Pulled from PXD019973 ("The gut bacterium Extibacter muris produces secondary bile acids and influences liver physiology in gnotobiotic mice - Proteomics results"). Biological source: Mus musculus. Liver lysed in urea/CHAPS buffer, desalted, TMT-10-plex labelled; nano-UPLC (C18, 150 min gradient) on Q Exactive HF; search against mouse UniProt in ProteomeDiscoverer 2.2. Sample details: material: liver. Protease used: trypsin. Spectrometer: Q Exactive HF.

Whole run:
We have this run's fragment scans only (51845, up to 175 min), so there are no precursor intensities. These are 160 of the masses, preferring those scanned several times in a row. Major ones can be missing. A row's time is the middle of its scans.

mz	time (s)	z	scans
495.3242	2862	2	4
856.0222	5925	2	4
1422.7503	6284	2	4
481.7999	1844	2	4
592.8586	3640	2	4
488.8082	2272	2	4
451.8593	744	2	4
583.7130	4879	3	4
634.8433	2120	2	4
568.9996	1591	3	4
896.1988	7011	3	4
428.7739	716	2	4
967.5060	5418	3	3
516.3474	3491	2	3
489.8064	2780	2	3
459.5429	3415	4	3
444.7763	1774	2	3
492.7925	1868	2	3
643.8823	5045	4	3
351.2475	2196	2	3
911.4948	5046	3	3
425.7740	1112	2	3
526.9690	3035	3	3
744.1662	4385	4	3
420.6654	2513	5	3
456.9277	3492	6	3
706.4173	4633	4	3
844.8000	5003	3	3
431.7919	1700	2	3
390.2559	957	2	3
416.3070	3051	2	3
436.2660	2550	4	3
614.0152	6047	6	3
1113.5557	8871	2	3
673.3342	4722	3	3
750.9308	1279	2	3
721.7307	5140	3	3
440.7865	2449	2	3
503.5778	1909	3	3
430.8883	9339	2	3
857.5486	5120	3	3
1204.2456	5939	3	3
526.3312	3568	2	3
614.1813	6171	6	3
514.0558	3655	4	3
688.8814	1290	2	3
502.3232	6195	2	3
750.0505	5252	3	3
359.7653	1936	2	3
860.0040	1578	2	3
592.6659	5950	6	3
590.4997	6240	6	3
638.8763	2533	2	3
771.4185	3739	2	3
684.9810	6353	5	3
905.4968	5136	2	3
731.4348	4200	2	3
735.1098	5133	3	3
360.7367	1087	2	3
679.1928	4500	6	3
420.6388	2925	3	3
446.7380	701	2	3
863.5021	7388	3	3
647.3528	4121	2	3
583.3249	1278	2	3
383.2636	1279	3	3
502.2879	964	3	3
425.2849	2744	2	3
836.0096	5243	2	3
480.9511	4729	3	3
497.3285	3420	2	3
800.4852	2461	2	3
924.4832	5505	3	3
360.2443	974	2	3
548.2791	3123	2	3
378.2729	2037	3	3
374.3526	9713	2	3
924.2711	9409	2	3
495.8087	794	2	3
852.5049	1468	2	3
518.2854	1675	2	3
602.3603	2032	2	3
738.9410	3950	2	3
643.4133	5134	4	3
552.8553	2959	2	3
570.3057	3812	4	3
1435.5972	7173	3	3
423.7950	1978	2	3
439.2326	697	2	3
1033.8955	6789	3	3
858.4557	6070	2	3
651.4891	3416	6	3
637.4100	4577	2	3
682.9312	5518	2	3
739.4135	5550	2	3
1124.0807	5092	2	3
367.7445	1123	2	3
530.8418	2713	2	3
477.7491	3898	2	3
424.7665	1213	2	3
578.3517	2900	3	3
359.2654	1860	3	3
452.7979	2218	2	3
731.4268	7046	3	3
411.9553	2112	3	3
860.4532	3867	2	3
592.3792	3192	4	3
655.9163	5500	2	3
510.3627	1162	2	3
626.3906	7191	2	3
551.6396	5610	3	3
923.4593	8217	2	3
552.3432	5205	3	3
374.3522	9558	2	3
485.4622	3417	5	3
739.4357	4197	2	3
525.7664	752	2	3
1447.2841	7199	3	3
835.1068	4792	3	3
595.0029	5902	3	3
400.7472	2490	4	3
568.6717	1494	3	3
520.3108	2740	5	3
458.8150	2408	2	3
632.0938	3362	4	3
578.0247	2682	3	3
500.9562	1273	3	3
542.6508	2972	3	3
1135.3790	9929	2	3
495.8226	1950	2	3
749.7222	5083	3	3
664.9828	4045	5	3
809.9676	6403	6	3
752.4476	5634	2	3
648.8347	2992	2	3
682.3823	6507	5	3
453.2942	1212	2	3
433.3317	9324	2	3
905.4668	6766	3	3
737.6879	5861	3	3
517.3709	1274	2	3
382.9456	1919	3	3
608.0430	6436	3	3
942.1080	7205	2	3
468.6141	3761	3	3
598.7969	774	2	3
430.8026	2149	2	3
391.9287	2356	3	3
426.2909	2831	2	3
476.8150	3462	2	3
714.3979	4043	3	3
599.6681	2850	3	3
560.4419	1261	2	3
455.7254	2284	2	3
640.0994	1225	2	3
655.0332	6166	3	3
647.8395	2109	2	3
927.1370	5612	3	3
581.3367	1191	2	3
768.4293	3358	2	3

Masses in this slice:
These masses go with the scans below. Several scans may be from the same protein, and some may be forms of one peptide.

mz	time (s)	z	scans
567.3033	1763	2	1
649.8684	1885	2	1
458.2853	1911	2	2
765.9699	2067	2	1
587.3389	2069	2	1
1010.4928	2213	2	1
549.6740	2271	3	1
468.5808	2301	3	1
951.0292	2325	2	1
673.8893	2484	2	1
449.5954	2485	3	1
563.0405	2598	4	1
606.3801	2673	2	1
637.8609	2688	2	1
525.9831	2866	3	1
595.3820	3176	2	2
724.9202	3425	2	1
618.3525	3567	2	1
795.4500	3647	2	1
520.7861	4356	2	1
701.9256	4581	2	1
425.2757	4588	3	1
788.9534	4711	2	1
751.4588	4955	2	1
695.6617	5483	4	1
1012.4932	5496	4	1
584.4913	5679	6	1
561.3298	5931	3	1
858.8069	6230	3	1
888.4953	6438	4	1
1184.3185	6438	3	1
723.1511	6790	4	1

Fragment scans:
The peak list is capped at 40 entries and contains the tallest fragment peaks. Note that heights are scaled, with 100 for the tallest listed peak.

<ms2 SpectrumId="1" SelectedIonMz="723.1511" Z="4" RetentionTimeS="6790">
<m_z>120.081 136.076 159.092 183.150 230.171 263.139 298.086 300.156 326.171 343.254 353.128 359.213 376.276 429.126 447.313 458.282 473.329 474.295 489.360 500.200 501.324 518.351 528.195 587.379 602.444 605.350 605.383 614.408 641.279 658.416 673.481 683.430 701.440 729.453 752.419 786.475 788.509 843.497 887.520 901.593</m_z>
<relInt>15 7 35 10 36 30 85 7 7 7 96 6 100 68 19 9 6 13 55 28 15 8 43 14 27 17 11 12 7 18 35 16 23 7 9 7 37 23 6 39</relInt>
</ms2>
Fragment annotation: {"376.28": "y1 +K(tmt)", "447.31": "y2 +A", "518.35": "y3 +A", "605.38": "y4 +S", "501.32": "b3 +(tmt)-GLT", "614.41": "b4 +L", "701.44": "b5 +S", "887.52": "b6 +W", "683.43": "b5-H2O", "473.33": "a3", "159.09": "imm(W)", "230.17": "cleaved tag"}
Peptide call: (tmt)-GLTLSWIGDGNNILHSIMMSAAK(tmt) at M+2 - 0.85
From: Ornithine transcarbamylase, mitochondrial (Otc, P11725)

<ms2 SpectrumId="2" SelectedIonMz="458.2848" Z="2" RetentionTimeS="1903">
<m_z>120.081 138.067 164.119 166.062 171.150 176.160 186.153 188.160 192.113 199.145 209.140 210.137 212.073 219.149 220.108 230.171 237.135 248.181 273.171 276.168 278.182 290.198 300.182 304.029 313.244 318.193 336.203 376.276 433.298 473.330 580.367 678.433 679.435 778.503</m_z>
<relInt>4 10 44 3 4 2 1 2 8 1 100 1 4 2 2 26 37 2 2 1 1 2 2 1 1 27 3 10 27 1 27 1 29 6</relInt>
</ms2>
Fragment annotation: no assignments
Peptide call: unassigned

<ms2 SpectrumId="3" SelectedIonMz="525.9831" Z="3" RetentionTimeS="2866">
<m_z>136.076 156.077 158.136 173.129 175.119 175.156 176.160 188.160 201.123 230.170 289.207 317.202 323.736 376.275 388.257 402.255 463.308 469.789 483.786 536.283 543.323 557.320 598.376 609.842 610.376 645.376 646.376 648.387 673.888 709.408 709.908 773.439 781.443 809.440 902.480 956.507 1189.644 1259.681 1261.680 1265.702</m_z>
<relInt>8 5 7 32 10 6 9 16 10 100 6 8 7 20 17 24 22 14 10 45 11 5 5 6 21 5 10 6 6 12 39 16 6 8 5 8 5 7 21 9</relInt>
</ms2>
Fragment annotation: {"376.28": "y1 +K(tmt)", "463.31": "y2 +S", "610.38": "y3 +F", "773.44": "y4 +Y", "902.48": "y5 +E", "317.20": "b1 +(tmt)-S", "402.26": "b3^2 +K(tmt)E", "483.79": "b4^2 +Y", "557.32": "b5^2 +F", "289.21": "a1", "136.08": "imm(Y)", "230.17": "cleaved tag"}
Peptide call: (tmt)-SK(tmt)EYFSK(tmt) - 0.99
From: Peroxiredoxin-1 (Prdx1, P35700) (or a close relative)

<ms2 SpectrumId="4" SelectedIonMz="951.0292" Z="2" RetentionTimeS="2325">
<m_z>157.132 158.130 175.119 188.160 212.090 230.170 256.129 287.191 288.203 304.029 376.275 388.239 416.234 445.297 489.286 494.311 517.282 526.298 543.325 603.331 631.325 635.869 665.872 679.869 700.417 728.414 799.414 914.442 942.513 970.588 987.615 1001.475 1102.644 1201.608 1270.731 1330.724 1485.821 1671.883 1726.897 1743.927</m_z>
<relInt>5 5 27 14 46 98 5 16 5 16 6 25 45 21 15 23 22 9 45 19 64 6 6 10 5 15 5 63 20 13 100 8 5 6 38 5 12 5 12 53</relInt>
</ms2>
Fragment annotation: {"175.12": "y1 +R", "288.20": "y2 +I", "543.33": "y5 +PGT", "987.62": "y7 +SK(tmt)", "494.31": "y7^2", "1102.64": "y8 +D", "1270.73": "y10 +PA", "635.87": "y10^2", "1485.82": "y12 +TN", "287.19": "b1 +(tmt)-G", "416.23": "b2 +E", "517.28": "b3 +T", "631.33": "b4 +N", "799.41": "b6 +PA", "914.44": "b7 +D", "1001.48": "b8 +S", "679.87": "b9^2 +K(tmt)", "526.30": "y5-NH3", "970.59": "y7-NH3", "388.24": "a2", "489.29": "a3", "603.33": "a4", "942.51": "p-NH3^2", "256.13": "internal PGT", "445.30": "internal SK(tmt)", "728.41": "internal PADSK(tmt)", "230.17": "cleaved tag"}
Peptide call: (tmt)-GETNPADSK(tmt)PGTIR - 0.99
From: Nucleoside diphosphate kinase A (Nme1, P15532) (or a close relative)

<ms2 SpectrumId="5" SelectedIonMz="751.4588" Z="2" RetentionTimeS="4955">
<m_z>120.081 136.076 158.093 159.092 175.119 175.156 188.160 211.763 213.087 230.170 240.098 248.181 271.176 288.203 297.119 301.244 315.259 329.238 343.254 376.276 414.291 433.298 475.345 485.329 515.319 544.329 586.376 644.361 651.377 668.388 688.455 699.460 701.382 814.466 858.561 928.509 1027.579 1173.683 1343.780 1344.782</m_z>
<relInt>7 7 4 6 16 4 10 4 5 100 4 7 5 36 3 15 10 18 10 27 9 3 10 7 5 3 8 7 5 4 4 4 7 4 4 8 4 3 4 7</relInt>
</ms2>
Fragment annotation: {"376.28": "y1 +K(tmt)", "475.35": "y2 +V", "688.46": "y4 +NV", "858.56": "y6 +GL", "1173.68": "y8 +WE", "329.24": "b1 +(tmt)-V", "515.32": "b2 +W", "644.36": "b3 +E", "701.38": "b4 +G", "814.47": "b5 +L", "928.51": "b6 +N", "1027.58": "b7 +V", "301.24": "a1", "159.09": "imm(W)", "230.17": "cleaved tag"}
Peptide call: (tmt)-VWEGLNVVK(tmt) - 0.99
From: Nucleoside diphosphate kinase A (Nme1, P15532) (or a close relative)

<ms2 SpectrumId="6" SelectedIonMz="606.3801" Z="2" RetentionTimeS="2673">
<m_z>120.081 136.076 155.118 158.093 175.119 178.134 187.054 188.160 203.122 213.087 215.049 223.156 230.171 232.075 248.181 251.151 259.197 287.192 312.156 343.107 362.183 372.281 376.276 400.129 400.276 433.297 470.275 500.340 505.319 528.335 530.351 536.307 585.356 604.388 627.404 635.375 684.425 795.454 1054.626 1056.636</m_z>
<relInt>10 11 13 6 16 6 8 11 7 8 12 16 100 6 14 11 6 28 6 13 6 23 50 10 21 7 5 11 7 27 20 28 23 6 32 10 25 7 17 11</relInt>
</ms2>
Fragment annotation: {"376.28": "y1 +K(tmt)", "433.30": "y2 +G", "530.35": "y3 +P", "627.40": "y4 +P", "684.43": "y5 +G", "287.19": "b1 +(tmt)-G", "400.28": "b2 +L", "528.34": "b3 +Q", "585.36": "b4 +G", "795.45": "y6-NH3", "259.20": "a1", "372.28": "a2", "500.34": "a3", "230.17": "cleaved tag"}
Peptide call: (tmt)-GLQGPPGK(tmt) - 0.99
From: Mannose-binding protein C (Mbl2, P41317) (or a close relative)

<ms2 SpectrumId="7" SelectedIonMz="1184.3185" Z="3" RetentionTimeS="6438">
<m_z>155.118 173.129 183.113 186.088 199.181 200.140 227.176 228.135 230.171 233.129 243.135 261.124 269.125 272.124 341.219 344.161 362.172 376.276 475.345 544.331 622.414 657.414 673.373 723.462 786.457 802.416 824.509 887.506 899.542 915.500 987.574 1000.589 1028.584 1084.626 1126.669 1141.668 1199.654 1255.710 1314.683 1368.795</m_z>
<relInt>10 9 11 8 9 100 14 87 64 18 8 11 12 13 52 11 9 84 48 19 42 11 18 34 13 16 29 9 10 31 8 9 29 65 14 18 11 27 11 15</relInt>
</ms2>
Fragment annotation: {"376.28": "y1 +K(tmt)", "475.35": "y2 +V", "622.41": "y3 +F", "723.46": "y4 +T", "824.51": "y5 +T", "987.57": "y6 +Y", "1084.63": "y7 +P", "1199.65": "y8 +D", "1314.68": "y9 +D", "228.14": "b2 +NI", "341.22": "b3 +I", "1126.67": "b8", "1255.71": "b9 +E", "1368.80": "b10 +I", "200.14": "a2", "186.09": "internal GQ", "199.18": "internal II-CO", "227.18": "internal II", "233.13": "internal PY-CO", "243.14": "internal LE", "261.12": "internal PY", "272.12": "internal VGD", "344.16": "internal PYT-H2O", "362.17": "internal PYT", "544.33": "internal EGK(tmt)", "657.41": "internal GK(tmt)EI", "673.37": "internal EEGK(tmt)", "230.17": "cleaved tag"}
Peptide call: NIILEEGK(tmt)EILVGDVGQTVDDPYTTFVK(tmt) - 0.99
From: Cofilin-1 (Cfl1, P18760)

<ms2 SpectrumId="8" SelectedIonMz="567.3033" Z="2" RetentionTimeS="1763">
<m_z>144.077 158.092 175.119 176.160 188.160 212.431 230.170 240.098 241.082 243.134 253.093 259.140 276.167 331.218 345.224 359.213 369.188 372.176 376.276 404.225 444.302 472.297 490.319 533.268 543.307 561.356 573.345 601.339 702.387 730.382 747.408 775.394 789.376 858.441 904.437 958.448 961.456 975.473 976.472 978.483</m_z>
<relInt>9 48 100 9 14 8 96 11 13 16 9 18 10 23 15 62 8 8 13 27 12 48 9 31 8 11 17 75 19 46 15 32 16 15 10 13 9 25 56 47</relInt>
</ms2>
Fragment annotation: {"175.12": "y1 +R", "276.17": "y2 +T", "404.23": "y3 +Q", "533.27": "y4 +E", "775.39": "y6 +LE", "359.21": "b1 +(tmt)-E", "472.30": "b2 +L", "601.34": "b3 +E", "730.38": "b4 +E", "858.44": "b5 +Q", "158.09": "y1-NH3", "259.14": "y2-NH3", "331.22": "a1", "444.30": "a2", "573.35": "a3", "702.39": "a4", "243.13": "internal LE", "372.18": "internal LEE", "230.17": "cleaved tag"}
Peptide call: (tmt)-ELEEQTR - 0.99
From: Radixin (Rdx, P26043) (or a close relative)

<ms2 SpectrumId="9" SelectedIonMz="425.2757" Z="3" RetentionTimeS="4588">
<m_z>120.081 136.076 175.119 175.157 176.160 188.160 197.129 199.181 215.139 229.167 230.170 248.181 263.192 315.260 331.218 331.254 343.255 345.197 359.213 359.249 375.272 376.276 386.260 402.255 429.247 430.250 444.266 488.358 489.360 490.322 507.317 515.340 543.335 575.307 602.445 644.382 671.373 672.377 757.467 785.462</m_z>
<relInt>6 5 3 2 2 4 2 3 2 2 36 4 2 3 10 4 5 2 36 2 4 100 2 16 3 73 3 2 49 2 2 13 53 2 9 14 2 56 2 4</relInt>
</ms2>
Fragment annotation: {"376.28": "y1 +K(tmt)", "489.36": "y2 +L", "602.45": "y3 +L", "359.21": "b1 +(tmt)-E", "430.25": "b2 +A", "543.34": "b3 +L", "672.38": "b4 +E", "785.46": "b5 +L", "359.25": "y1-NH3", "331.22": "a1", "402.26": "a2", "515.34": "a3", "644.38": "a4", "757.47": "a5", "230.17": "cleaved tag"}
Peptide call: (tmt)-EALELLK(tmt) - 0.85 / (tmt)-EALELIK(tmt) - 0.15
From: Alpha-enolase (Eno1, P17182) (or a close relative)

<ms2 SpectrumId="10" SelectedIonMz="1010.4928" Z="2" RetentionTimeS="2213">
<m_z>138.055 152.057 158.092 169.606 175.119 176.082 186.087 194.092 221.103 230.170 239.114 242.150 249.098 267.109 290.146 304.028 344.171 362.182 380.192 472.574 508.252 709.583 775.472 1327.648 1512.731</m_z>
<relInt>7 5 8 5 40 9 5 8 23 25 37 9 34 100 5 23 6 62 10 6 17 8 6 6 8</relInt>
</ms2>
Fragment annotation: {"175.12": "y1 +R", "290.15": "y2 +D", "1327.65": "y8", "1512.73": "y10 +AN", "267.11": "b2 +HE", "380.19": "b3 +L", "508.25": "b4 +Q", "158.09": "y1-NH3", "249.10": "b2-H2O", "362.18": "b3-H2O", "239.11": "a2", "186.09": "internal AN", "242.15": "internal LQ", "230.17": "cleaved tag"}
Peptide call: HELQANC(cam)YEEVK(tmt)DR - 0.90
From: Cofilin-1 (Cfl1, P18760)

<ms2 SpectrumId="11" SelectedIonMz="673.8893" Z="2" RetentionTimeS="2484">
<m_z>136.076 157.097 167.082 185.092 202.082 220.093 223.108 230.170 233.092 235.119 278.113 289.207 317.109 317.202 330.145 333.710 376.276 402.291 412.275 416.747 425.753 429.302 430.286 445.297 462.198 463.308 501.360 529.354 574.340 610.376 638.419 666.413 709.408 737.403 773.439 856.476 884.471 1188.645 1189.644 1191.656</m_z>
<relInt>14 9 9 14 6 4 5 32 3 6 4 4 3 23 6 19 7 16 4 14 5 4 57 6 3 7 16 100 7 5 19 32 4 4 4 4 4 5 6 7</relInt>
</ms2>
Compared with scan 3, this peptide measures about 229.16 Da lighter. The peaks in common include that scan's y1, y2, y3 and y4.
Fragment annotation: {"376.28": "y1 +K(tmt)", "463.31": "y2 +S", "610.38": "y3 +F", "773.44": "y4 +Y", "445.30": "b2 +SK(tmt)", "574.34": "b3 +E", "737.40": "b4 +Y", "884.47": "b5 +F", "709.41": "a4", "856.48": "a5", "136.08": "imm(Y)", "230.17": "cleaved tag"}
Peptide call: SK(tmt)EYFSK(tmt) - 0.75
From: Peroxiredoxin-1 (Prdx1, P35700) (or a close relative), if the peptide is right

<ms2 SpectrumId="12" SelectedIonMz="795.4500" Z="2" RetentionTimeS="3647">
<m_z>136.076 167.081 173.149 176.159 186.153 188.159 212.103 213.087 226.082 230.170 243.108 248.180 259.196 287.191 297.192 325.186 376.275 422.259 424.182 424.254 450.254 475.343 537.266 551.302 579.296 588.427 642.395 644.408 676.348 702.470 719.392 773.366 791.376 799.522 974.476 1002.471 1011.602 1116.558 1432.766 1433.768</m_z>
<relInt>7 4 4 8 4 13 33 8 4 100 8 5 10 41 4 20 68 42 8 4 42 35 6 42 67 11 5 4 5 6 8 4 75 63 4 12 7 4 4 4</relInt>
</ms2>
Fragment annotation: {"376.28": "y1 +K(tmt)", "475.34": "y2 +V", "588.43": "y3 +I", "702.47": "y4 +N", "799.52": "y5 +P", "1011.60": "y7 +PD", "287.19": "b1 +(tmt)-G", "450.25": "b2 +Y", "579.30": "b3 +E", "676.35": "b4 +P", "791.38": "b5 +D", "1002.47": "b7 +PN", "773.37": "b5-H2O", "259.20": "a1", "422.26": "a2", "551.30": "a3", "974.48": "a7", "212.10": "internal PN", "213.09": "internal PD", "325.19": "internal PNI", "424.18": "internal PDPN", "424.25": "internal PNIV", "537.27": "internal PDPNI", "136.08": "imm(Y)", "230.17": "cleaved tag"}
Peptide call: (tmt)-GYEPDPNIVK(tmt) - 0.99
From: Ornithine transcarbamylase, mitochondrial (Otc, P11725)

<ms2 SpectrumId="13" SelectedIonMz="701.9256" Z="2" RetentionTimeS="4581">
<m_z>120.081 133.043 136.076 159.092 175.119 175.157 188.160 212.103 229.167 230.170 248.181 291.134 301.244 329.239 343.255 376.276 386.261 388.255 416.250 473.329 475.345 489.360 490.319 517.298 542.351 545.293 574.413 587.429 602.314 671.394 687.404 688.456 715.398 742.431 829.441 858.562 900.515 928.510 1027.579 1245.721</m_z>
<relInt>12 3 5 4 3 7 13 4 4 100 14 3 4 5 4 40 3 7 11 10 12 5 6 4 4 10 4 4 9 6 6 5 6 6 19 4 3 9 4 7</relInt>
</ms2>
Relative to scan 5, this peptide measures about 99.07 Da lighter. Shared peaks include that scan's y1, y2, y4 and y6. Moved by the same mass: that scan's b2 to 416.25 (b1 here), b3 to 545.29 (b2 here), b4 to 602.31 (b3 here), b5 to 715.40 (b4 here), b6 to 829.44 (b5 here).
Fragment annotation: {"376.28": "y1 +K(tmt)", "475.35": "y2 +V", "574.41": "y3 +V", "688.46": "y4 +N", "858.56": "y6 +GL", "416.25": "b1 +(tmt)-W", "545.29": "b2 +E", "602.31": "b3 +G", "715.40": "b4 +L", "829.44": "b5 +N", "928.51": "b6 +V", "1027.58": "b7 +V", "388.26": "a1", "517.30": "a2", "687.40": "a4", "900.52": "a6", "159.09": "imm(W)", "230.17": "cleaved tag"}
Peptide call: (tmt)-WEGLNVVK(tmt) - 0.99
From: Nucleoside diphosphate kinase A (Nme1, P15532) (or a close relative)

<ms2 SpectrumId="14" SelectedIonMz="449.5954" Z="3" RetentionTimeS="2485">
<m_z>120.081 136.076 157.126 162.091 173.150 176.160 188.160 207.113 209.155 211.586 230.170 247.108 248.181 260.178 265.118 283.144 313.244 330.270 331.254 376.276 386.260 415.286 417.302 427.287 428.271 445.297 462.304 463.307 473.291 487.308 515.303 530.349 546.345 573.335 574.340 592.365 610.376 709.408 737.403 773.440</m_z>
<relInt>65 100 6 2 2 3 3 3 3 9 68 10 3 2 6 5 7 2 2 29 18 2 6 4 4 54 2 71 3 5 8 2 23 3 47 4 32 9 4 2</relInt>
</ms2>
Against scan 3, this peptide measures about 229.16 Da lighter. Recurring here: that scan's y1, y2, y3 and y4.
Fragment annotation: {"376.28": "y1 +K(tmt)", "463.31": "y2 +S", "610.38": "y3 +F", "773.44": "y4 +Y", "445.30": "b2 +SK(tmt)", "574.34": "b3 +E", "737.40": "b4 +Y", "592.37": "y3-H2O", "427.29": "b2-H2O", "428.27": "b2-NH3", "417.30": "a2", "546.35": "a3", "709.41": "a4", "487.31": "internal K(tmt)E", "120.08": "imm(F)", "136.08": "imm(Y)", "230.17": "cleaved tag"}
Peptide call: SK(tmt)EYFSK(tmt) - 0.99
From: Peroxiredoxin-1 (Prdx1, P35700) (or a close relative)

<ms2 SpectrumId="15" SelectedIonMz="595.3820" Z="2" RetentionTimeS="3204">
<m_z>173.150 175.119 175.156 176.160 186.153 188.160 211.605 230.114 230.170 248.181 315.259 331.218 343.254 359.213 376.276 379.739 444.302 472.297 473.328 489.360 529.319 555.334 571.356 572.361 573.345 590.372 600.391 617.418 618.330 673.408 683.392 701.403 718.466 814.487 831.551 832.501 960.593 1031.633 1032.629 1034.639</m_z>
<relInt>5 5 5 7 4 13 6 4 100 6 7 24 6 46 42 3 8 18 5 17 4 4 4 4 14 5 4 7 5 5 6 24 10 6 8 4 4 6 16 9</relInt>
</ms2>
Fragment annotation: {"376.28": "y1 +K(tmt)", "489.36": "y2 +L", "617.42": "y4 +AG", "718.47": "y5 +T", "831.55": "y6 +L", "359.21": "b1 +(tmt)-E", "472.30": "b2 +L", "573.35": "b3 +T", "701.40": "b5 +AG", "814.49": "b6 +L", "600.39": "y4-NH3", "555.33": "b3-H2O", "683.39": "b5-H2O", "331.22": "a1", "444.30": "a2", "673.41": "a5", "230.11": "internal TAG", "230.17": "cleaved tag"}
Peptide call: (tmt)-ELTAGLK(tmt) - 0.45 / (tmt)-ETLAGLK(tmt) - 0.30

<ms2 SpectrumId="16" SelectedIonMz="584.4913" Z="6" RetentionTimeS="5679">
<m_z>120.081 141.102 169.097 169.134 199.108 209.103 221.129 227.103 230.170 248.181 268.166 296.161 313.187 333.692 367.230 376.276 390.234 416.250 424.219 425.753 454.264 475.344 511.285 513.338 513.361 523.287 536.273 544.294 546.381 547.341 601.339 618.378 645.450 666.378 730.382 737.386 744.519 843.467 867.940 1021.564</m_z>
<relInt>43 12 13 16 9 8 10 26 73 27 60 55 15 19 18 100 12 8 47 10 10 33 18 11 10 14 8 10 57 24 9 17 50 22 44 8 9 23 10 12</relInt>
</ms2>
Fragment annotation: {"376.28": "y1 +K(tmt)", "547.34": "y3 +GN", "618.38": "y4 +A", "367.23": "b1 +(tmt)-H", "666.38": "b4 +IAD", "333.69": "b4^2", "390.23": "b5^2 +L", "425.75": "b6^2 +A", "454.26": "b7^2 +G", "1021.56": "b8 +N", "511.29": "b8^2", "268.17": "internal VPA", "120.08": "imm(F)", "230.17": "cleaved tag"}
Peptide call: (tmt)-HIADLAGNPEVILPVPAFNVINGGSHAGNK(tmt) plus a sodium ion in place of a proton (+21.982 Da), site not determined - 0.40
From: Alpha-enolase (Eno1, P17182), if the peptide is right

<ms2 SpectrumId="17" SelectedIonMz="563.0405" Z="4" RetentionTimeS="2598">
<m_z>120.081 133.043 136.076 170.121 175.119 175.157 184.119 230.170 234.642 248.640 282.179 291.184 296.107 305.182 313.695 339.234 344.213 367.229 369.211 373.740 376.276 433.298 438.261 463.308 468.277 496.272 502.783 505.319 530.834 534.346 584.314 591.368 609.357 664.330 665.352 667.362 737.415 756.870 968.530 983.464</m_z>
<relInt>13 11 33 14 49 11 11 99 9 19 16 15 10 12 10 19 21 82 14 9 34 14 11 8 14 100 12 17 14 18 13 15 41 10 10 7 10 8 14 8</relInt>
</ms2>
Compared with scan 10, this peptide measures about 229.16 Da heavier. The peaks in common include scan 10's y1. Shifted by that mass: scan 10's b2 to 496.27, b3 to 609.36, b4 to 737.42.
Fragment annotation: {"175.12": "y1 +R", "373.74": "y4^2 +VK(tmt)D", "438.26": "y5^2 +E", "502.78": "y6^2 +E", "584.31": "y7^2 +Y", "664.33": "y8^2 +C(cam)", "756.87": "y10^2 +AN", "367.23": "b1 +(tmt)-H", "184.12": "b1^2", "496.27": "b2 +E", "248.64": "b2^2", "609.36": "b3 +L", "305.18": "b3^2", "737.42": "b4 +Q", "369.21": "b4^2", "339.23": "a1", "468.28": "a2", "133.04": "imm(C(cam))", "136.08": "imm(Y)", "230.17": "cleaved tag"}
Peptide call: (tmt)-HELQANC(cam)YEEVK(tmt)DR - 0.99
From: Cofilin-1 (Cfl1, P18760)

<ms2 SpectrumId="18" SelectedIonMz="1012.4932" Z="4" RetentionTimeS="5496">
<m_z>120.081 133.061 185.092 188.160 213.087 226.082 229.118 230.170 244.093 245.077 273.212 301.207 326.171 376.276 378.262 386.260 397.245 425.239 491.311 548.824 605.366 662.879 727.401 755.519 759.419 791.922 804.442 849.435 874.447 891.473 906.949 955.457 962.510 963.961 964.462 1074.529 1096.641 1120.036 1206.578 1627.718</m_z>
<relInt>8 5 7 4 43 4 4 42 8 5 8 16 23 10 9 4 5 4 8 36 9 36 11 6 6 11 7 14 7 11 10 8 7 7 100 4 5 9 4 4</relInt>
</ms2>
Fragment annotation: {"133.06": "y1 +N", "804.44": "y5", "891.47": "y6 +S", "962.51": "y7 +A", "1206.58": "y9 +DE", "301.21": "b1 +(tmt)-A", "755.52": "b3 +PK(tmt)", "378.26": "b3^2", "491.31": "b5^2 +PE", "1096.64": "b6 +D", "548.82": "b6^2", "605.37": "b7^2 +I", "662.88": "b8^2 +D", "727.40": "b9^2 +E", "791.92": "b10^2 +E", "849.44": "b11^2 +D", "906.95": "b12^2 +D", "964.46": "b13^2 +D", "1120.04": "b16^2 +VPD", "874.45": "y6-NH3", "1074.53": "y8-NH3", "955.46": "b13-H2O^2", "273.21": "a1", "185.09": "internal PD-CO", "213.09": "internal PD", "226.08": "internal EN-H2O", "229.12": "internal DI", "244.09": "internal EN", "245.08": "internal ED", "326.17": "internal PDL", "425.24": "internal VPDL", "120.08": "imm(F)", "230.17": "cleaved tag"}
Peptide call: (tmt)-APK(tmt)PEDIDEEDDDVPDLVENFDEASK(tmt)NEAN - 0.98
From: Transcription factor BTF3 homolog 4 (Btf3l4, Q9CQH7)

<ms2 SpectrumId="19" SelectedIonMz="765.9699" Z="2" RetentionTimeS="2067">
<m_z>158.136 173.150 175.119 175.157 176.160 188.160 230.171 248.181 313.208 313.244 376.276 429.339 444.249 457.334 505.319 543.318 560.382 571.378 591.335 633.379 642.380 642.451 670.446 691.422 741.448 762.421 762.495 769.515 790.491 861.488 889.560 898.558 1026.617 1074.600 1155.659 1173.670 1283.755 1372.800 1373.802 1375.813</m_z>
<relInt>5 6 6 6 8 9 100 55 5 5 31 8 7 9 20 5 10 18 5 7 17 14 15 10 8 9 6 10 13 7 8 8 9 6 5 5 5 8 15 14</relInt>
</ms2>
Fragment annotation: {"376.28": "y1 +K(tmt)", "505.32": "y2 +E", "633.38": "y3 +Q", "762.42": "y4 +E", "861.49": "y5 +V", "1074.60": "y7 +NV", "1173.67": "y8 +V", "457.33": "b2 +K(tmt)V", "571.38": "b3 +N", "670.45": "b4 +V", "769.52": "b5 +V", "898.56": "b6 +E", "1026.62": "b7 +Q", "1155.66": "b8 +E", "429.34": "a2", "642.45": "a4", "230.17": "cleaved tag"}
Peptide call: K(tmt)VNVVEQEK(tmt) - 0.75 / (tmt)-KVNVVEQEK(tmt) - 0.20
From: Alpha-enolase (Eno1, P17182)

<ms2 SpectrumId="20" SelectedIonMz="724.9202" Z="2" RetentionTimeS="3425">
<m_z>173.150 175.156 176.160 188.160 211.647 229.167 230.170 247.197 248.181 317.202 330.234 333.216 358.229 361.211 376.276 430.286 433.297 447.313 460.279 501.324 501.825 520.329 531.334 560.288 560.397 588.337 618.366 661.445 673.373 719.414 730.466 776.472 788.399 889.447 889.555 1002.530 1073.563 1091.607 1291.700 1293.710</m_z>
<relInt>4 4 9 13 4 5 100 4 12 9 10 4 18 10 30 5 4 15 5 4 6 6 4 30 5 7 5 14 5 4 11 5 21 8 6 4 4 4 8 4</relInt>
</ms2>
Fragment annotation: {"376.28": "y1 +K(tmt)", "447.31": "y2 +A", "560.40": "y3 +L", "661.45": "y4 +T", "776.47": "y5 +D", "889.56": "y6 +L", "1091.61": "y8 +SD", "358.23": "b1 +(tmt)-Q", "560.29": "b3 +SD", "673.37": "b4 +L", "788.40": "b5 +D", "889.45": "b6 +T", "1002.53": "b7 +L", "1073.56": "b8 +A", "430.29": "y2-NH3", "330.23": "a1", "230.17": "cleaved tag"}
Peptide call: (tmt)-QSDLDTLAK(tmt) - 0.99
From: Ornithine transcarbamylase, mitochondrial (Otc, P11725)

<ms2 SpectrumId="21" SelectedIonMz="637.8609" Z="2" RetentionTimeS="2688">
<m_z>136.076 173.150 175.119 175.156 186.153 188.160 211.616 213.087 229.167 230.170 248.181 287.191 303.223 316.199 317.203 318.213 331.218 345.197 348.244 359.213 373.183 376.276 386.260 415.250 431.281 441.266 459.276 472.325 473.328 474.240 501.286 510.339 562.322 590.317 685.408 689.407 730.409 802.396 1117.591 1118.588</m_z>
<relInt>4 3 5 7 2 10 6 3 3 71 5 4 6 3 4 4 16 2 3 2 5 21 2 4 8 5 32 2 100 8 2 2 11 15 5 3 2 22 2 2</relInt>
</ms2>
Fragment annotation: {"376.28": "y1 +K(tmt)", "473.33": "y2 +P", "685.41": "y4 +PD", "331.22": "b1 +(tmt)-T", "459.28": "b2 +Q", "590.32": "b3 +M", "802.40": "b5 +PD", "441.27": "b2-H2O", "303.22": "a1", "431.28": "a2", "562.32": "a3", "213.09": "internal PD", "230.17": "cleaved tag"}
Peptide call: (tmt)-TQMPDPK(tmt) - 0.99
From: Zinc finger protein 706 (Znf706, Q9D115)

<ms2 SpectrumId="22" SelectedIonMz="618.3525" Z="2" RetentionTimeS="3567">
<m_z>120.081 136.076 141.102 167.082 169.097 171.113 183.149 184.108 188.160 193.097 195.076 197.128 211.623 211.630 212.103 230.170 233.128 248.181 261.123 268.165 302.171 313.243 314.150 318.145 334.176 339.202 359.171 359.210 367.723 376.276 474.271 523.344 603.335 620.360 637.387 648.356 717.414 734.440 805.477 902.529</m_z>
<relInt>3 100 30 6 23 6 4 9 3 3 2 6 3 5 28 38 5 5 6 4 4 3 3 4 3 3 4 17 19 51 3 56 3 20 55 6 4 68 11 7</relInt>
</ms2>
Fragment annotation: {"376.28": "y1 +K(tmt)", "523.34": "y2 +F", "637.39": "y3 +N", "734.44": "y4 +P", "367.72": "y4^2", "805.48": "y5 +A", "902.53": "y6 +P", "171.11": "b2 +IG", "334.18": "b3 +Y", "620.36": "y3-NH3", "717.41": "y4-NH3", "359.21": "y4-NH3^2", "141.10": "internal PA-CO", "169.10": "internal PA", "184.11": "internal PN-CO", "212.10": "internal PN", "233.13": "internal YP-CO", "261.12": "internal YP", "318.15": "internal GYP", "359.17": "internal PNF", "120.08": "imm(F)", "136.08": "imm(Y)", "230.17": "cleaved tag"}
Peptide call: IGYPAPNFK(tmt) - 0.99
From: Peroxiredoxin-1 (Prdx1, P35700)

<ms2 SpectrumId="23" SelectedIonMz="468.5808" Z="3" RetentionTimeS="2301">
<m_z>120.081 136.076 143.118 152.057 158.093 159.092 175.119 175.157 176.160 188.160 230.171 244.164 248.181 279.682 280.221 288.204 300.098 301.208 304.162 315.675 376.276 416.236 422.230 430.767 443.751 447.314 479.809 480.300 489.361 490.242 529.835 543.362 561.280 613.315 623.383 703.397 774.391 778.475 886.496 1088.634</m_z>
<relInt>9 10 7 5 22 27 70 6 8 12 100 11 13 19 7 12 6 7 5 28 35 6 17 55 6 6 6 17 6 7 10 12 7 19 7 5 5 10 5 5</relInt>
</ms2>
Fragment annotation: {"175.12": "y1 +R", "304.16": "y2 +E", "490.24": "y3 +W", "561.28": "y4 +A", "774.39": "y6 +VN", "315.68": "b3^2 +(tmt)-RED", "422.23": "b5^2 +VN", "158.09": "y1-NH3", "613.32": "b3-NH3", "159.09": "imm(W)", "230.17": "cleaved tag"}
Peptide call: (tmt)-REDVNAWER - 0.99
From: Alpha-aminoadipic semialdehyde synthase, mitochondrial (Aass, Q99K67)

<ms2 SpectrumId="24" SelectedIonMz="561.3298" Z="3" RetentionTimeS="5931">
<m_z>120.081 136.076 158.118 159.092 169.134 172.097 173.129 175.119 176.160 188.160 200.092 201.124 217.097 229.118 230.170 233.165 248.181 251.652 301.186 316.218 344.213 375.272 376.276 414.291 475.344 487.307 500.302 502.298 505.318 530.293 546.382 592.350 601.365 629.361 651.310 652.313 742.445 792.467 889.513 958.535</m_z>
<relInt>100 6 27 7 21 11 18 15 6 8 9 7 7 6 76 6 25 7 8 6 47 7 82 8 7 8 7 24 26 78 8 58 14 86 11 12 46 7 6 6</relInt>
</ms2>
Fragment annotation: {"376.28": "y1 +K(tmt)", "505.32": "y2 +E", "592.35": "y3 +S", "792.47": "y5 +SL", "344.21": "b1 +(tmt)-N", "530.29": "b2 +W", "629.36": "b3 +V", "742.45": "b4 +L", "889.51": "b5 +F", "487.31": "y2-H2O", "958.54": "b6-H2O", "316.22": "a1", "502.30": "a2", "601.37": "a3", "173.13": "internal SL-CO", "201.12": "internal SL", "120.08": "imm(F)", "159.09": "imm(W)", "230.17": "cleaved tag"}
Peptide call: (tmt)-NWVLFSLSEK(tmt) at M+1 - 0.99
From: Mannose-binding protein C (Mbl2, P41317)

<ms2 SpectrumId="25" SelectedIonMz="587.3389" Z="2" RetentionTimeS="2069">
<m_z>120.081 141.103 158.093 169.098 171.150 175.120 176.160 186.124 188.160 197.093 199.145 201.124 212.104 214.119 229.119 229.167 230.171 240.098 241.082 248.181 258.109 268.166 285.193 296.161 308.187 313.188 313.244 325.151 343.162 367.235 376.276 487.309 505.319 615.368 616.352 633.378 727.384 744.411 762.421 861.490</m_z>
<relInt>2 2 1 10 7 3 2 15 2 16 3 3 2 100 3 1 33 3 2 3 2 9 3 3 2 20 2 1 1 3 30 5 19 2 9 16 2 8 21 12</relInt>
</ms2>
Fragment annotation: {"376.28": "y1 +K(tmt)", "505.32": "y2 +E", "633.38": "y3 +Q", "762.42": "y4 +E", "861.49": "y5 +V", "214.12": "b2 +VN", "313.19": "b3 +V", "487.31": "y2-H2O", "615.37": "y3-H2O", "616.35": "y3-NH3", "744.41": "y4-H2O", "197.09": "b2-NH3", "296.16": "b3-NH3", "186.12": "a2", "285.19": "a3", "171.15": "internal VV-CO", "199.15": "internal VV", "201.12": "internal VE-CO", "229.12": "internal VE", "240.10": "internal EQ-H2O", "258.11": "internal EQ", "230.17": "cleaved tag"}
Peptide call: VNVVEQEK(tmt) - 0.99
From: Alpha-enolase (Eno1, P17182)

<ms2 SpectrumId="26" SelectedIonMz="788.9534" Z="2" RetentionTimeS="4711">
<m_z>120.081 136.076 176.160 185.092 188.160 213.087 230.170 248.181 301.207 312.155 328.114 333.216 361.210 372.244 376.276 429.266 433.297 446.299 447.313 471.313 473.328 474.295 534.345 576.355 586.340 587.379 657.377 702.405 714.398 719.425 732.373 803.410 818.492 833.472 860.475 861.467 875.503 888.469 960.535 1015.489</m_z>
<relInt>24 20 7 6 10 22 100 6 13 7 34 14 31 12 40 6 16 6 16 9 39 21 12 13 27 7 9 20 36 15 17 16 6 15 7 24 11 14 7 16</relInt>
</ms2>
Fragment annotation: {"376.28": "y1 +K(tmt)", "447.31": "y2 +A", "576.36": "y3 +E", "875.50": "y6 +GEI", "361.21": "b1 +(tmt)-M", "474.30": "b2 +L", "587.38": "b3 +L", "702.41": "b4 +D", "888.47": "b6 +GE", "333.22": "a1", "446.30": "a2", "860.48": "a6", "230.17": "cleaved tag"}
Peptide call: (tmt)-MLLDGEIEAK(tmt) - 0.99
From: Alpha-aminoadipic semialdehyde synthase, mitochondrial (Aass, Q99K67)

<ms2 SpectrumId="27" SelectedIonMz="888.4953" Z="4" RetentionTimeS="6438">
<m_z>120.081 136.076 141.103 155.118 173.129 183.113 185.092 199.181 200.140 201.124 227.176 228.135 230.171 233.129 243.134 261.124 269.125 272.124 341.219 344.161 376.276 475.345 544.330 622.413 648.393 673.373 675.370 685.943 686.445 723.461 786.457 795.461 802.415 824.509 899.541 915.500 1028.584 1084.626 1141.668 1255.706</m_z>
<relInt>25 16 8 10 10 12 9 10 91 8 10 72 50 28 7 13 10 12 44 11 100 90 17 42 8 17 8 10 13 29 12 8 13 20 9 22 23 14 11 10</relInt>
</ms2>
Same neutral mass as scan 7, in a different charge state and at about the same time. The peaks in common include that scan's b3, b9, y1, y2, y3, y4, y5 and y7.
Fragment annotation: {"376.28": "y1 +K(tmt)", "475.35": "y2 +V", "622.41": "y3 +F", "723.46": "y4 +T", "824.51": "y5 +T", "1084.63": "y7 +PY", "228.14": "b2 +NI", "341.22": "b3 +I", "1255.71": "b9", "200.14": "a2", "173.13": "internal TV-CO", "183.11": "internal TV-H2O", "199.18": "internal II-CO", "201.12": "internal TV", "227.18": "internal II", "233.13": "internal PY-CO", "243.13": "internal LE", "261.12": "internal PY", "272.12": "internal VGD", "544.33": "internal EGK(tmt)", "673.37": "internal EEGK(tmt)", "120.08": "imm(F)", "136.08": "imm(Y)", "230.17": "cleaved tag"}
Peptide call: NIILEEGK(tmt)EILVGDVGQTVDDPYTTFVK(tmt) - 0.90
From: Cofilin-1 (Cfl1, P18760)

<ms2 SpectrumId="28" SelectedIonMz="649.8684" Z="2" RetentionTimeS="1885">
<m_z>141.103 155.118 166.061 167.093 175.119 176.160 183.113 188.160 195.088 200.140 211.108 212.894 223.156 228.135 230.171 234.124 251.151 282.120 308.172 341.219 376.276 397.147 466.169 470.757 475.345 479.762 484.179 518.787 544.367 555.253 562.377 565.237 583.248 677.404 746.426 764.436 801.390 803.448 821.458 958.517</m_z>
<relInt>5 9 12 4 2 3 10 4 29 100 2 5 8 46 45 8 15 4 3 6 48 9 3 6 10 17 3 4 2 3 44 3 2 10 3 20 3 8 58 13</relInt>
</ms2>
Fragment annotation: {"376.28": "y1 +K(tmt)", "475.35": "y2 +V", "562.38": "y3 +S", "677.40": "y4 +D", "764.44": "y5 +S", "821.46": "y6 +G", "958.52": "y7 +H", "479.76": "y7^2", "228.14": "b2 +NI", "341.22": "b3 +I", "544.37": "y3-H2O", "746.43": "y5-H2O", "803.45": "y6-H2O", "470.76": "y7-H2O^2", "211.11": "b2-NH3", "200.14": "a2", "167.09": "internal HG-CO", "195.09": "internal HG", "223.16": "internal IH-CO", "251.15": "internal IH", "282.12": "internal HGS", "308.17": "internal IHG", "397.15": "internal HGSD", "230.17": "cleaved tag"}
Peptide call: NIIHGSDSVK(tmt) - 0.99
From: Nucleoside diphosphate kinase A (Nme1, P15532)

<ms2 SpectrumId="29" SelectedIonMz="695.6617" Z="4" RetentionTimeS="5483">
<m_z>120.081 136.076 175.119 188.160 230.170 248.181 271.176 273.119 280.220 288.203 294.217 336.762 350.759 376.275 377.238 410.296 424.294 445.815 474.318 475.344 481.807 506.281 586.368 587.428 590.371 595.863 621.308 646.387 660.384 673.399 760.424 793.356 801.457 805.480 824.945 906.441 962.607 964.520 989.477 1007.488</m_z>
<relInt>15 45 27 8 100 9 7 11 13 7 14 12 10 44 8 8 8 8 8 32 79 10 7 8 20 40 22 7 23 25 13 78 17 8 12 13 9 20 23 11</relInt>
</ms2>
Fragment annotation: {"376.28": "y1 +K(tmt)", "475.34": "y2 +V", "590.37": "y3 +D", "474.32": "y4^2 +K(tmt)", "587.43": "b1 +(tmt)-K(tmt)", "294.22": "b1^2", "350.76": "b2^2 +I", "424.29": "b3^2 +F", "962.61": "b4 +D", "481.81": "b4^2", "595.86": "b6^2 +ID", "660.38": "b7^2 +E", "760.42": "b9^2 +AE", "824.95": "b10^2 +E", "120.08": "imm(F)", "230.17": "cleaved tag"}
Peptide call: (tmt)-K(tmt)IFDIDEAEEAIK(tmt)DVK(tmt) - 0.99
From: Eukaryotic translation initiation factor 2 subunit 2 (Eif2s2, Q99L45)
Likely interfering peptide: (tmt)-FEDGDLTLYQSNAILR, 3+, precursor 695.37. Ions: y1 175.12, y2 288.20, b2 506.28, y5 586.37, b3 621.31, y6 673.40, b5 793.36, y7 801.46, b6 906.44, y8 964.52, b7 1007.49

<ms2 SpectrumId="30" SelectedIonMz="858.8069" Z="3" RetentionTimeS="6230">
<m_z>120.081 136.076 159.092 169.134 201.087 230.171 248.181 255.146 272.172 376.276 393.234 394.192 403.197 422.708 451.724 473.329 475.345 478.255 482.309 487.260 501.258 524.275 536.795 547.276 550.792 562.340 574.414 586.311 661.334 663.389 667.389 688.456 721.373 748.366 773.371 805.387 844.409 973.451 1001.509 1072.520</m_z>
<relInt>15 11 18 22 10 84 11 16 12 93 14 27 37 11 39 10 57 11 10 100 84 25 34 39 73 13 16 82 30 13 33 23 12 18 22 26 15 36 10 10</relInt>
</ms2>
Relative to scan 5, this peptide measures about 1072.50 Da heavier. Recurring here: scan 5's y1, y2 and y4.
Fragment annotation: {"376.28": "y1 +K(tmt)", "475.35": "y2 +V", "574.41": "y3 +V", "688.46": "y4 +N", "393.23": "b1 +(tmt)-Y", "524.28": "b2 +M", "661.33": "b3 +H", "748.37": "b4 +S", "805.39": "b5 +G", "403.20": "b5^2", "451.72": "b6^2 +P", "1001.51": "b7 +V", "501.26": "b7^2", "550.79": "b8^2 +V", "586.31": "b9^2 +A", "394.19": "b5-H2O^2", "136.08": "imm(Y)", "159.09": "imm(W)", "230.17": "cleaved tag"}
Peptide call: (tmt)-YMHSGPVVAMVWEGLNVVK(tmt) - 0.99
From: Nucleoside diphosphate kinase A (Nme1, P15532)

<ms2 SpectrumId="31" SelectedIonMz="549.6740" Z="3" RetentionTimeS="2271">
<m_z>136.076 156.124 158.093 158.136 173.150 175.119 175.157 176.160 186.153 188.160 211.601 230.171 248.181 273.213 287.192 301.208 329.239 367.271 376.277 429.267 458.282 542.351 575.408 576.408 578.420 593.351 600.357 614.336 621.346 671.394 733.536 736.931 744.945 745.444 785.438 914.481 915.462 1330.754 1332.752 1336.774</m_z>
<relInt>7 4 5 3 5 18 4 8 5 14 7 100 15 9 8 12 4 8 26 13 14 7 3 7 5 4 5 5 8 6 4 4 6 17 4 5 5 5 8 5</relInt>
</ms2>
Fragment annotation: {"376.28": "y1 +K(tmt)", "733.54": "y2 +K(tmt)", "367.27": "y2^2", "301.21": "b1 +(tmt)-A", "429.27": "b2 +Q", "542.35": "b3 +L", "671.39": "b4 +E", "785.44": "b5 +N", "914.48": "b6 +E", "273.21": "a1", "230.17": "cleaved tag"}
Peptide call: (tmt)-AQLENEK(tmt)K(tmt) - 0.99
From: Radixin (Rdx, P26043)

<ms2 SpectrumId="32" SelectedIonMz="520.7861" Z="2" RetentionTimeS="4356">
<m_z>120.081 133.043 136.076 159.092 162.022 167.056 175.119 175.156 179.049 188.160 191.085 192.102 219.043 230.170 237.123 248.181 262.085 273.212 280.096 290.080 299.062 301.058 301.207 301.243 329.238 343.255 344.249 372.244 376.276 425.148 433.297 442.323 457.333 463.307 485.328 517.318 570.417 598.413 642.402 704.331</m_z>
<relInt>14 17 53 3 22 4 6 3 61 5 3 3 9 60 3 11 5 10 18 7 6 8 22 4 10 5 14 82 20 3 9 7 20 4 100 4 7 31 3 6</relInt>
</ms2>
Fragment annotation: {"179.05": "y1 +C(cam)", "280.10": "y2 +T", "301.21": "b1 +(tmt)-A", "372.24": "b2 +A", "485.33": "b3 +L", "598.41": "b4 +I", "262.09": "y2-H2O", "425.15": "y3-H2O", "273.21": "a1", "344.25": "a2", "457.33": "a3", "570.42": "a4", "133.04": "imm(C(cam))", "136.08": "imm(Y)", "230.17": "cleaved tag"}
Peptide call: (tmt)-AALIYTC(cam) - 0.99
From: Zinc finger protein 706 (Znf706, Q9D115)

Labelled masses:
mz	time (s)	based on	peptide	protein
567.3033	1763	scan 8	(tmt)-ELEEQTR	Rdx (or a close relative)
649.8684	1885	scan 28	NIIHGSDSVK(tmt)	Nme1
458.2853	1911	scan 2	unknown	-
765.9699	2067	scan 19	K(tmt)VNVVEQEK(tmt) (site uncertain)	Eno1
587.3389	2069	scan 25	VNVVEQEK(tmt)	Eno1
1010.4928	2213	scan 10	HELQANC(cam)YEEVK(tmt)DR	Cfl1
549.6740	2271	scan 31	(tmt)-AQLENEK(tmt)K(tmt)	Rdx
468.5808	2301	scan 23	(tmt)-REDVNAWER	Aass
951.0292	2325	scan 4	(tmt)-GETNPADSK(tmt)PGTIR	Nme1 (or a close relative)
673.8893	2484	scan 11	SK(tmt)EYFSK(tmt) (uncertain)	Prdx1 (or a close relative), if the peptide is right
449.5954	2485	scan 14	SK(tmt)EYFSK(tmt)	Prdx1 (or a close relative)
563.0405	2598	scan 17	(tmt)-HELQANC(cam)YEEVK(tmt)DR	Cfl1
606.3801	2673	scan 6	(tmt)-GLQGPPGK(tmt)	Mbl2 (or a close relative)
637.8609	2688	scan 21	(tmt)-TQMPDPK(tmt)	Znf706
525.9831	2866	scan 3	(tmt)-SK(tmt)EYFSK(tmt)	Prdx1 (or a close relative)
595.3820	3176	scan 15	(tmt)-ELTAGLK(tmt) (only a guess)	-
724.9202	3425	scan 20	(tmt)-QSDLDTLAK(tmt)	Otc
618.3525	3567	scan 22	IGYPAPNFK(tmt)	Prdx1
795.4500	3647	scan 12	(tmt)-GYEPDPNIVK(tmt)	Otc
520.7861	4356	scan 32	(tmt)-AALIYTC(cam)	Znf706
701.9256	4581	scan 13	(tmt)-WEGLNVVK(tmt)	Nme1 (or a close relative)
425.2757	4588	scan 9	(tmt)-EALELLK(tmt)	Eno1 (or a close relative)
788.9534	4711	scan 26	(tmt)-MLLDGEIEAK(tmt)	Aass
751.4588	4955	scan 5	(tmt)-VWEGLNVVK(tmt)	Nme1 (or a close relative)
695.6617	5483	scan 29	(tmt)-K(tmt)IFDIDEAEEAIK(tmt)DVK(tmt)	Eif2s2
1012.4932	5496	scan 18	(tmt)-APK(tmt)PEDIDEEDDDVPDLVENFDEASK(tmt)NEAN	Btf3l4
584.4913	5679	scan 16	(tmt)-HIADLAGNPEVILPVPAFNVINGGSHAGNK(tmt) with a sodium ion in place of a proton (+21.982 Da) (unlocalised) (only a guess)	Eno1, if the peptide is right
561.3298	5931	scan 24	(tmt)-NWVLFSLSEK(tmt) at M+1	Mbl2
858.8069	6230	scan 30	(tmt)-YMHSGPVVAMVWEGLNVVK(tmt)	Nme1
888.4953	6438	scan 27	NIILEEGK(tmt)EILVGDVGQTVDDPYTTFVK(tmt)	Cfl1
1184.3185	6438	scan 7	NIILEEGK(tmt)EILVGDVGQTVDDPYTTFVK(tmt)	Cfl1
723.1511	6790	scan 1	(tmt)-GLTLSWIGDGNNILHSIMMSAAK(tmt) at M+2	Otc

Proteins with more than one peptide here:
- Scans 1, 12 and 20: 3 peptides of Ornithine transcarbamylase, mitochondrial (Otc, P11725). These scans cover residues 145-153, 188-210 and 222-231 of its 354 residues.
- Scans 3, 14 and 22: 2 peptides of Peroxiredoxin-1 (Prdx1, P35700). These scans cover residues 8-16 and 191-197 of its 199 residues. 1 of the peptides could also come from a close relative. Scan 11 may belong here too.
- Scans 4, 5, 13, 28 and 30: 5 peptides of Nucleoside diphosphate kinase A (Nme1, P15532). These scans cover residues 67-85, 92-105 and 115-124 of its 152 residues. 3 of the peptides could also come from a close relative.
- Scans 6 and 24: 2 peptides of Mannose-binding protein C (Mbl2, P41317). These scans cover residues 64-71 and 120-129 of its 244 residues. 1 of the peptides could also come from a close relative.
- Scans 7, 10, 17 and 27: 2 peptides of Cofilin-1 (Cfl1, P18760). These scans cover residues 46-73 and 133-146 of its 166 residues.
- Scans 8 and 31: 2 peptides of Radixin (Rdx, P26043). These scans cover residues 321-328 and 364-370 of its 583 residues. 1 of the peptides could also come from a close relative.
- Scans 9, 19 and 25: 3 peptides of Alpha-enolase (Eno1, P17182). These scans cover residues 81-89 and 222-228 of its 434 residues. 1 of the peptides could also come from a close relative. Scan 16 may belong here too.
- Scans 21 and 32: 2 peptides of Zinc finger protein 706 (Znf706, Q9D115). These scans cover residues 35-41 and 46-52 of its 76 residues.
- Scans 23 and 26: 2 peptides of Alpha-aminoadipic semialdehyde synthase, mitochondrial (Aass, Q99K67). These scans cover residues 30-38 and 884-893 of its 926 residues.